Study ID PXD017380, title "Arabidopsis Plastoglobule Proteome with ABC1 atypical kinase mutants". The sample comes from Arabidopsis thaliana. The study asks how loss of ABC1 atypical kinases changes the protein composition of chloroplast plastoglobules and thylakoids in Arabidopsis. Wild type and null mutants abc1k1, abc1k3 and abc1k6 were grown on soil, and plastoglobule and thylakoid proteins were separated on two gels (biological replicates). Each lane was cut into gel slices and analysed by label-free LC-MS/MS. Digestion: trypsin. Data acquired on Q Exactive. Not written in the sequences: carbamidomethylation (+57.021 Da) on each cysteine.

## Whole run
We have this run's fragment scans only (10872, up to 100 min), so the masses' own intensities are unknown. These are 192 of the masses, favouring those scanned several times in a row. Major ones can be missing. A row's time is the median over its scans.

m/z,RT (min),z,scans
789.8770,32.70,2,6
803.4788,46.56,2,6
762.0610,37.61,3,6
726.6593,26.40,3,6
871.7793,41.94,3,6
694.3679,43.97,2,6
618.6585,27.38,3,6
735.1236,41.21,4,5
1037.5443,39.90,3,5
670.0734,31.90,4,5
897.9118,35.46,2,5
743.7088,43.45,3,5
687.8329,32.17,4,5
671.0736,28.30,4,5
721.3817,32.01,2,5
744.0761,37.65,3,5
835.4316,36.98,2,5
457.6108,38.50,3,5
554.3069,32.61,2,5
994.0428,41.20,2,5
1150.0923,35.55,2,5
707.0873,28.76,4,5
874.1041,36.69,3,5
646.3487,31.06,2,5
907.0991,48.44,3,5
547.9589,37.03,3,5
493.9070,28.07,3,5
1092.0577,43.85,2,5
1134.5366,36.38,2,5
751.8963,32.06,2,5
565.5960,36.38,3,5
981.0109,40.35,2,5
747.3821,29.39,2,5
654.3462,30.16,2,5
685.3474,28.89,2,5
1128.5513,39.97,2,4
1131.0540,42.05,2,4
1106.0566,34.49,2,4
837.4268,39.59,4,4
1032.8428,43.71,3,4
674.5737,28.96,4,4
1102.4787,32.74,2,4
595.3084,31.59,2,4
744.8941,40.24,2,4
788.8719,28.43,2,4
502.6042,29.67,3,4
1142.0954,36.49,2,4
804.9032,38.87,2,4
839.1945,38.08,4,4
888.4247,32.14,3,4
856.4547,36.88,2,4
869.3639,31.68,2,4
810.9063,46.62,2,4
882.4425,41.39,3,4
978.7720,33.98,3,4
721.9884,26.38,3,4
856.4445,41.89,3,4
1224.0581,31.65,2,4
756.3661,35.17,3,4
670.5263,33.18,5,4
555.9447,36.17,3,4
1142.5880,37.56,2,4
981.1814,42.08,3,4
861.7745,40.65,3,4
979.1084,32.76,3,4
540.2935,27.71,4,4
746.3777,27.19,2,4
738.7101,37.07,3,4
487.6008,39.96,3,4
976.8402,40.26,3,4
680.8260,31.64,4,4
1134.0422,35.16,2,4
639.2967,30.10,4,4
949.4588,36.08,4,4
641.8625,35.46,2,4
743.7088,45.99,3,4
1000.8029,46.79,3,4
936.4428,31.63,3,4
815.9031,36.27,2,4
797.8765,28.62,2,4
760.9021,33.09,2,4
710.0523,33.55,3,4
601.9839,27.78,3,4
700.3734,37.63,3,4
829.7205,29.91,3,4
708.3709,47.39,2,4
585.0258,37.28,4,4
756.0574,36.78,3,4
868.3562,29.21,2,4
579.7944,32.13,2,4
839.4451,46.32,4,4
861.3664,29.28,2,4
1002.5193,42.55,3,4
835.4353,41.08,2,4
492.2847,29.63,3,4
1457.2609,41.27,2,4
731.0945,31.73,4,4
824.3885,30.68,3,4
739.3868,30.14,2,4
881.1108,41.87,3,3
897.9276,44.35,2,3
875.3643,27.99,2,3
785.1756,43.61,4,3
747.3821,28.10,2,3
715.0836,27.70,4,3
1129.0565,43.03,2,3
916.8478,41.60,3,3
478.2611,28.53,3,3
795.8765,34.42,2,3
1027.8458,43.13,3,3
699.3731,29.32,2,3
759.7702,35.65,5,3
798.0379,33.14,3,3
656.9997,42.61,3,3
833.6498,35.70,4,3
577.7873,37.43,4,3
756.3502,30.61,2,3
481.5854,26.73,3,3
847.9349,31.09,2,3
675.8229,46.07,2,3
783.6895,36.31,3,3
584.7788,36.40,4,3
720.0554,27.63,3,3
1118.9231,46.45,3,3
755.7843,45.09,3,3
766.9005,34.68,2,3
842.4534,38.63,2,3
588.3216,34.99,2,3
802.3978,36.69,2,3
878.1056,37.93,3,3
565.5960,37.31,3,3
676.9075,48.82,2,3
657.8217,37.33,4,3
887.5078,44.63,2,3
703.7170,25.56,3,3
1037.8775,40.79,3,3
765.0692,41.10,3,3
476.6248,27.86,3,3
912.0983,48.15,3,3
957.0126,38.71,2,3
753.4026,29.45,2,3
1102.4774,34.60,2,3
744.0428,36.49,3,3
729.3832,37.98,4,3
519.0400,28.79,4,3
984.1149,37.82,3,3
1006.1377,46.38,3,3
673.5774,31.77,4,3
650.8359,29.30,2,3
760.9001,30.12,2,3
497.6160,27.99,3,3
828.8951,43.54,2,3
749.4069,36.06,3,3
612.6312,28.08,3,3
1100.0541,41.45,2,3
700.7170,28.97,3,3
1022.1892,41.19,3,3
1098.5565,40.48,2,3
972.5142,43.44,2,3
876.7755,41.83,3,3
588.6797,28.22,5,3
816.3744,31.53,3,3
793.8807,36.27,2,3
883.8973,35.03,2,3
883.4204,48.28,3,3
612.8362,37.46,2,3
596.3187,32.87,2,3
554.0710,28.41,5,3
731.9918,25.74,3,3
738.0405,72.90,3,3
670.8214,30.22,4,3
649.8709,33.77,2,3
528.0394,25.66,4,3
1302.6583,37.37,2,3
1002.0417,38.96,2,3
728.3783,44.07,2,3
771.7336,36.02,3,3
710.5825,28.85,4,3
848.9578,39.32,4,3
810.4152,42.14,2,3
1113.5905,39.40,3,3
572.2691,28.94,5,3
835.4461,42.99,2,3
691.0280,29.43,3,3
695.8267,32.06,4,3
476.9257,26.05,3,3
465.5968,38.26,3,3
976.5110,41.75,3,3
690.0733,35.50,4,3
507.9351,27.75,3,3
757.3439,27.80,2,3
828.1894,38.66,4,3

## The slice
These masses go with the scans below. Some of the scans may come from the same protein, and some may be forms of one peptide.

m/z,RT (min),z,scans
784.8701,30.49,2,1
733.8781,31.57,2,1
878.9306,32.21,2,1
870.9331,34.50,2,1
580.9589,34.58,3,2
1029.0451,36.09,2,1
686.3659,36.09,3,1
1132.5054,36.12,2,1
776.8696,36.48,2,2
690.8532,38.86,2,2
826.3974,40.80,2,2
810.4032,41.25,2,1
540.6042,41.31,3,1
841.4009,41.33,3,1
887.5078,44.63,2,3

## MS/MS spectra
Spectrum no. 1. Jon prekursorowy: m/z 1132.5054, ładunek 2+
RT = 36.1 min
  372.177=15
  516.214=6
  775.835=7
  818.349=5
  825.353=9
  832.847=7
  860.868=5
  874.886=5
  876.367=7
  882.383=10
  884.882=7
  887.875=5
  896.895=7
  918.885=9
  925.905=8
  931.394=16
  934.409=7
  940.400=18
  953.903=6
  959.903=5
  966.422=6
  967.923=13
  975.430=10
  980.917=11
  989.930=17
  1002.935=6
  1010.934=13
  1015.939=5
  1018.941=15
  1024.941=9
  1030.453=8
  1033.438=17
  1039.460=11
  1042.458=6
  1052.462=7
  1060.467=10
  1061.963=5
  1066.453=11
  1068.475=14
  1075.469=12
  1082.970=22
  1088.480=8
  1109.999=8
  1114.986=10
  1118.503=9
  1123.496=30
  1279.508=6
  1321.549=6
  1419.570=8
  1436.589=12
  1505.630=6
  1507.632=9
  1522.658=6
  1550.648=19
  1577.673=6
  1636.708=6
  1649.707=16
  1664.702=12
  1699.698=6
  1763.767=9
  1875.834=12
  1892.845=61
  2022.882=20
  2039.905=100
Candidate peptides: not identified

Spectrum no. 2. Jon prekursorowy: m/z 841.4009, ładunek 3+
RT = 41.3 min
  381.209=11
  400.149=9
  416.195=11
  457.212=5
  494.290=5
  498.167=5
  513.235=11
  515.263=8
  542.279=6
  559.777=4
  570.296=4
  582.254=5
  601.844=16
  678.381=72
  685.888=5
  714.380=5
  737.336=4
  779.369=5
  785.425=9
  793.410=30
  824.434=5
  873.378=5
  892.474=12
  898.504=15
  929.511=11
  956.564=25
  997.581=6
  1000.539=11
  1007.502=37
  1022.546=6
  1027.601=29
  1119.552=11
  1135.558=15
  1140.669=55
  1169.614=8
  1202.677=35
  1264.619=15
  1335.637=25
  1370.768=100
Candidate peptides:
1) GGVMAVADGVSGWAEQDVDPSLFSK | 90%
Protein: Probable protein phosphatase 2C 26 (At2g30170, O64730)
Peak assignments: 381.209 = y3 | 416.195 = b5 | 494.290 = y4 | 515.263 = b6 | 678.381 = y6 | 793.410 = y7 | 892.474 = y8 | 1007.502 = y9 | 1135.558 = y10 | 1335.637 = y12

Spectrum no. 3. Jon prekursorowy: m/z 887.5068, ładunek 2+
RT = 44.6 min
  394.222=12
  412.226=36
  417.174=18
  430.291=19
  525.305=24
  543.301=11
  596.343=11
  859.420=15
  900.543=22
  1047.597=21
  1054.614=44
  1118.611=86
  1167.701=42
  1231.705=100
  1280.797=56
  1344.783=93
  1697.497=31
Candidate peptides:
1) GSATIILAM(ox)LEEVGILK | 90%
Protein: Probable protein phosphatase 2C 26 (At2g30170, O64730)
Peak assignments: 412.226 = b5-18 | 525.305 = b6-18 | 900.543 = y8 | 1054.614 = y10-64 | 1118.611 = y10 | 1167.701 = y11-64 | 1231.705 = y11 | 1344.783 = y12

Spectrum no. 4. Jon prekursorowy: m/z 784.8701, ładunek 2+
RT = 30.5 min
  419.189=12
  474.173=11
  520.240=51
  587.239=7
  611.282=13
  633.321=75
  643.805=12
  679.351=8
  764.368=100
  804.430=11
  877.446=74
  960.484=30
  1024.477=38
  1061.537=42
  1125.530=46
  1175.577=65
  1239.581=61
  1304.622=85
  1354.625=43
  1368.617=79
Candidate peptides:
1) TVENTM(ox)LMLTEDR | 99%
Protein: Magnesium protoporphyrin IX methyltransferase, chloroplastic (CHLM, Q9SW18)
Peak assignments: 419.189 = y3 | 520.240 = y4 | 611.282 = y10-18(2+) | 633.321 = y5 | 764.368 = y6 | 877.446 = y7 | 960.484 = y8-64 | 1024.477 = y8 | 1061.537 = y9-64 | 1125.530 = y9 | 1175.577 = y10-64 | 1239.581 = y10 | 1304.622 = y11-64 | 1368.617 = y11

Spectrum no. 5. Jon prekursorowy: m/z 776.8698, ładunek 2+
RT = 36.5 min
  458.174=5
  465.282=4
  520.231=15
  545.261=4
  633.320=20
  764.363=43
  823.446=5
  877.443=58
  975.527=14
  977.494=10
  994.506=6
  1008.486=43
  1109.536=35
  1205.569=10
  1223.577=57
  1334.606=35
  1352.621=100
Compared with scan 4, this peptide measures about 16.00 Da lighter. Shared peaks include scan 4's y4, y5, y6 and y7. Moved by the same mass: that scan's y8 to 1008.486, y9 to 1109.536, y10 to 1223.577, y11 to 1352.621.
Candidate peptides:
1) TVENTMLMLTEDR | 99%
Protein: Magnesium protoporphyrin IX methyltransferase, chloroplastic (CHLM, Q9SW18)
Peak assignments: 520.231 = y4 | 545.261 = b5 | 633.320 = y5 | 764.363 = y6 | 877.443 = y7 | 1008.486 = y8 | 1109.536 = y9 | 1205.569 = y10-18 | 1223.577 = y10 | 1334.606 = y11-18 | 1352.621 = y11

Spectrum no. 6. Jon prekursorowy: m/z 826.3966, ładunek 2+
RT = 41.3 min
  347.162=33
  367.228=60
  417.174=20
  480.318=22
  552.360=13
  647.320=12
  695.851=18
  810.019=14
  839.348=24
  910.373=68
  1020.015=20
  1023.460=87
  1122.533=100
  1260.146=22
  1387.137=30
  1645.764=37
Candidate peptides:
1) DFPGIVIAEESEW(diox)K | 35%
Protein: Epimerase family protein SDR39U1 homolog, chloroplastic (GC1, Q9SJU9), if the peptide is right
Peak assignments: 417.174 = b4 | 480.318 = internal PGIVI | 839.348 = y6 | 910.373 = y7 | 1023.460 = y8 | 1122.533 = y9

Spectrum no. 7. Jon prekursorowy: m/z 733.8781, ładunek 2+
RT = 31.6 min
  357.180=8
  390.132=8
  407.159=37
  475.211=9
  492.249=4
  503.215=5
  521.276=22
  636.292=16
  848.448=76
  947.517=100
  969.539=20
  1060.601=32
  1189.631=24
Candidate peptides:
1) YNEIVIVDTASSR | 99%
Protein: hypothetical protein (AT9943_LOCUS21293, A0A7G2FDM0)
Peak assignments: 390.132 = b3-17 | 407.159 = b3 | 503.215 = b4-17 | 521.276 = y5 | 636.292 = y6 | 848.448 = y8 | 947.517 = y9 | 1060.601 = y10 | 1189.631 = y11

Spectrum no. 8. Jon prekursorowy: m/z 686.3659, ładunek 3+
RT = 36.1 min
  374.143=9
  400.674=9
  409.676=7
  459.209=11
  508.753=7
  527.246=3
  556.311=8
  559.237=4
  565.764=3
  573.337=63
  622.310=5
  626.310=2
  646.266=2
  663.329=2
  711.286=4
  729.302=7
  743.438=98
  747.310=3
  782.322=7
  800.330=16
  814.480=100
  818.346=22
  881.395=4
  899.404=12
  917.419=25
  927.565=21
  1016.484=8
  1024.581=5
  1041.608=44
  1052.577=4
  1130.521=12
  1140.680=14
Candidate peptides:
1) NCVQGSTAVVNLAGLPISTR | 99%
Protein: Epimerase family protein SDR39U1 homolog, chloroplastic (GC1, Q9SJU9)
Peak assignments: 556.311 = y5-17 | 559.237 = b5 | 573.337 = y5 | 646.266 = b6 | 729.302 = b7-18 | 743.438 = y7 | 747.310 = b7 | 800.330 = b8-18 | 814.480 = y8 | 818.346 = b8 | 899.404 = b9-18 | 917.419 = b9 | 927.565 = y9 | 1016.484 = b10 | 1024.581 = y10-17 | 1041.608 = y10 | 1130.521 = b11 | 1140.680 = y11

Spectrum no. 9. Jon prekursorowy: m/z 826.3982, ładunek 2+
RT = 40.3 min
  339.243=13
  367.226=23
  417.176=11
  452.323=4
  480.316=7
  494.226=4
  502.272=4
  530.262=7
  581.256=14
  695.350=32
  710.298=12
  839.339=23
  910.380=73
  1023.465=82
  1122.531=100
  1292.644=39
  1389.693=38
Candidate peptides:
1) DFPGIVIAEESEW(diox)K | 85%
Protein: Epimerase family protein SDR39U1 homolog, chloroplastic (GC1, Q9SJU9)
Peak assignments: 417.176 = b4 | 480.316 = internal PGIVI | 494.226 = y3 | 530.262 = b5 | 581.256 = y4 | 695.350 = y12(2+) | 710.298 = y5 | 839.339 = y6 | 910.380 = y7 | 1023.465 = y8 | 1122.531 = y9 | 1292.644 = y11 | 1389.693 = y12

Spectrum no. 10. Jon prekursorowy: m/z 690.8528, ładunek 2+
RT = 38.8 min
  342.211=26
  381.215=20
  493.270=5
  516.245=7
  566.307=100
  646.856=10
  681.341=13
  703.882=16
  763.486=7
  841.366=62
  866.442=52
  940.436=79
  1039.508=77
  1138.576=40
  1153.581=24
Candidate peptides:
1) EIVVVCDPFFR | 99%
Protein: 2-C-methyl-D-erythritol 4-phosphate cytidylyltransferase, chloroplastic (ISPD, P69834)
Peak assignments: 566.307 = y4 | 681.341 = y5 | 841.366 = y6 | 940.436 = y7 | 1039.508 = y8 | 1138.576 = y9

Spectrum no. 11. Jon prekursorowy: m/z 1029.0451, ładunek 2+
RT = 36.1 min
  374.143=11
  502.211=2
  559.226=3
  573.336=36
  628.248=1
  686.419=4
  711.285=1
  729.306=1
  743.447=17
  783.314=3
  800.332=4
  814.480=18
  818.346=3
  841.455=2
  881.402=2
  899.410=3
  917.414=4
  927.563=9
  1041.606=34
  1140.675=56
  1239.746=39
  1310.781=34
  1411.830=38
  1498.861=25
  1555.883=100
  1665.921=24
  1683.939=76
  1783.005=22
Same neutral mass as scan 8, in a different charge state and at about the same time. Shared peaks include that scan's b8, b9, y5, y7, y8, y9, y10 and y11.
Candidate peptides:
1) NCVQGSTAVVNLAGLPISTR | 99%
Protein: Epimerase family protein SDR39U1 homolog, chloroplastic (GC1, Q9SJU9)
Peak assignments: 502.211 = b4 | 559.226 = b5 | 573.336 = y5 | 628.248 = b6-18 | 686.419 = y6 | 729.306 = b7-18 | 743.447 = y7 | 800.332 = b8-18 | 814.480 = y8 | 818.346 = b8 | 899.410 = b9-18 | 917.414 = b9 | 927.563 = y9 | 1041.606 = y10 | 1140.675 = y11 | 1239.746 = y12 | 1310.781 = y13 | 1411.830 = y14 | 1498.861 = y15 | 1555.883 = y16 | 1665.921 = y17-18 | 1683.939 = y17 | 1783.005 = y18

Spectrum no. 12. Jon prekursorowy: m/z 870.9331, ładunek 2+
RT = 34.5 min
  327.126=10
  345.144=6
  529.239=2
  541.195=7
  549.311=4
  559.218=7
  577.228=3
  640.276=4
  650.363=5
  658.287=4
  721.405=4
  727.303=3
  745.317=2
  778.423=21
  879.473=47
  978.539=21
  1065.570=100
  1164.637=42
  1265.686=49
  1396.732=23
Candidate peptides:
1) ESQMTVSVTGATGFIGR | 99%
Protein: Epimerase family protein SDR39U1 homolog, chloroplastic (GC1, Q9SJU9)
Peak assignments: 327.126 = b3-18 | 345.144 = b3 | 549.311 = y5 | 559.218 = b5-18 | 577.228 = b5 | 650.363 = y6 | 658.287 = b6-18 | 721.405 = y7 | 745.317 = b7-18 | 778.423 = y8 | 879.473 = y9 | 978.539 = y10 | 1065.570 = y11 | 1164.637 = y12 | 1265.686 = y13 | 1396.732 = y14

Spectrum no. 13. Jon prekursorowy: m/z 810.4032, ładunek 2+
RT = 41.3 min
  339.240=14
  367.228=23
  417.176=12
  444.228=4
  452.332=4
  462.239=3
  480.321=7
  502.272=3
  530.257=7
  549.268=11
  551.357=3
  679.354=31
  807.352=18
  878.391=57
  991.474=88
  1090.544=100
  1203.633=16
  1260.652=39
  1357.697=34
Compared with scan 9, the neutral mass is about 31.99 Da lighter. Shared peaks include that scan's b4 and b5. Moved by the same mass: scan 9's y3 to 462.239, y4 to 549.268, y6 to 807.352, y7 to 878.391, y8 to 991.474.
Candidate peptides:
1) DFPGIVIAEESEWK | 99%
Protein: Epimerase family protein SDR39U1 homolog, chloroplastic (GC1, Q9SJU9)
Peak assignments: 417.176 = b4 | 444.228 = y3-18 | 462.239 = y3 | 480.321 = internal PGIVI | 530.257 = b5 | 549.268 = y4 | 551.357 = internal PGIVIA | 679.354 = y12(2+) | 807.352 = y6 | 878.391 = y7 | 991.474 = y8 | 1090.544 = y9 | 1203.633 = y10 | 1260.652 = y11 | 1357.697 = y12

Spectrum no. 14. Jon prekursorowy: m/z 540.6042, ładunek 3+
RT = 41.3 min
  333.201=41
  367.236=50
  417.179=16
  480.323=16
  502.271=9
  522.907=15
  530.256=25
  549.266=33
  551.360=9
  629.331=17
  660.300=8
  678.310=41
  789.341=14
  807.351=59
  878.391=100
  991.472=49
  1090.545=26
Same neutral mass as scan 13, in a different charge state and at about the same time. Recurring here: scan 13's b4, b5, y4, y6, y7, y8 and y9.
Candidate peptides:
1) DFPGIVIAEESEWK | 99%
Protein: Epimerase family protein SDR39U1 homolog, chloroplastic (GC1, Q9SJU9)
Peak assignments: 367.236 = internal PGIV | 417.179 = b4 | 530.256 = b5 | 549.266 = y4 | 629.331 = b6 | 660.300 = y5-18 | 678.310 = y5 | 789.341 = y6-18 | 807.351 = y6 | 878.391 = y7 | 991.472 = y8 | 1090.545 = y9

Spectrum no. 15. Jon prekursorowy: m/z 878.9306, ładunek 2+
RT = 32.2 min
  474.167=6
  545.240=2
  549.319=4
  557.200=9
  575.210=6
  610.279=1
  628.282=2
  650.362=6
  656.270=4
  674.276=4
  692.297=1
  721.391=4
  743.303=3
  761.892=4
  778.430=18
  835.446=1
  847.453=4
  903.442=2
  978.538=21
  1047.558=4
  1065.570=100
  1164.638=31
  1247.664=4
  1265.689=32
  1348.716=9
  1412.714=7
Relative to scan 12, the neutral mass is about 16.00 Da heavier. The peaks in common include scan 12's y5, y6, y7, y8, y10, y11, y12 and y13. Shifted by that mass: scan 12's y14 to 1412.714.
Candidate peptides:
1) ESQM(ox)TVSVTGATGFIGR | 99%
Protein: Epimerase family protein SDR39U1 homolog, chloroplastic (GC1, Q9SJU9)
Peak assignments: 474.167 = b4-18 | 549.319 = y5 | 575.210 = b5-18 | 650.362 = y6 | 674.276 = b6-18 | 692.297 = b6 | 721.391 = y7 | 761.892 = y15-18(2+) | 778.430 = y8 | 978.538 = y10 | 1047.558 = y11-18 | 1065.570 = y11 | 1164.638 = y12 | 1247.664 = y13-18 | 1265.689 = y13 | 1348.716 = y14-64 | 1412.714 = y14

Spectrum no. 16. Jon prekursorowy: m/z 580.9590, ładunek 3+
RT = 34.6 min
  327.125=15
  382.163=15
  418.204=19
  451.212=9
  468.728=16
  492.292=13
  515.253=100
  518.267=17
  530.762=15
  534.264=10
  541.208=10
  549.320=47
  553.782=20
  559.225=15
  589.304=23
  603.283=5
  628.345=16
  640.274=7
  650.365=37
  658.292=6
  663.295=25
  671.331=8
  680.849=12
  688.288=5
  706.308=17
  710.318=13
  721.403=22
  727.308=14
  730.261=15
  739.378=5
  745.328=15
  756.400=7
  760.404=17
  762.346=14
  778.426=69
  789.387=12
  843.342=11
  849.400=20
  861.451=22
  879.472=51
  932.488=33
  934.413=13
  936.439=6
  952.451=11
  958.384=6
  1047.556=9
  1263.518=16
The same neutral mass as scan 12, in a different charge state and at about the same time. Recurring here: that scan's y5, y6, y7, y8 and y9.
Candidate peptides:
1) ESQMTVSVTGATGFIGR | 90%
Protein: Epimerase family protein SDR39U1 homolog, chloroplastic (GC1, Q9SJU9)
Peak assignments: 492.292 = y4 | 549.320 = y5 | 559.225 = b5-18 | 650.365 = y6 | 658.292 = b6-18 | 721.403 = y7 | 745.328 = b7-18 | 778.426 = y8 | 879.472 = y9 | 1047.556 = y11-18

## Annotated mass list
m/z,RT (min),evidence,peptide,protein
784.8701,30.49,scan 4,TVENTM(ox)LMLTEDR,CHLM
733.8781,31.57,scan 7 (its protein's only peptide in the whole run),YNEIVIVDTASSR,hypothetical protein (A0A7G2FDM0) (rests on one peptide)
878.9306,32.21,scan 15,ESQM(ox)TVSVTGATGFIGR,GC1
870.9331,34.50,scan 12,ESQMTVSVTGATGFIGR,GC1
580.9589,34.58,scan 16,ESQMTVSVTGATGFIGR,GC1
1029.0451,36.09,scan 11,NCVQGSTAVVNLAGLPISTR,GC1
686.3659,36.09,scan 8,NCVQGSTAVVNLAGLPISTR,GC1
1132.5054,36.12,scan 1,unlabelled,-
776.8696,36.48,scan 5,TVENTMLMLTEDR,CHLM
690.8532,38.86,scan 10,EIVVVCDPFFR,ISPD
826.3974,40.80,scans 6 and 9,DFPGIVIAEESEW(diox)K,GC1
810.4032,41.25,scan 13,DFPGIVIAEESEWK,GC1
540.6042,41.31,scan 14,DFPGIVIAEESEWK,GC1
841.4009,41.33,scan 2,GGVMAVADGVSGWAEQDVDPSLFSK,At2g30170
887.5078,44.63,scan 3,GSATIILAM(ox)LEEVGILK,At2g30170

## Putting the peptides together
- Scans 2 and 3: 2 peptides of Probable protein phosphatase 2C 26 (At2g30170, O64730). These scans cover residues 75-99 and 133-149 of its 298 residues.
- Scans 8, 9, 11, 12, 13, 14, 15 and 16: 3 peptides of Epimerase family protein SDR39U1 homolog, chloroplastic (GC1, Q9SJU9). These scans cover residues 43-59 and 90-123 of its 347 residues. Scan 6 may belong here too.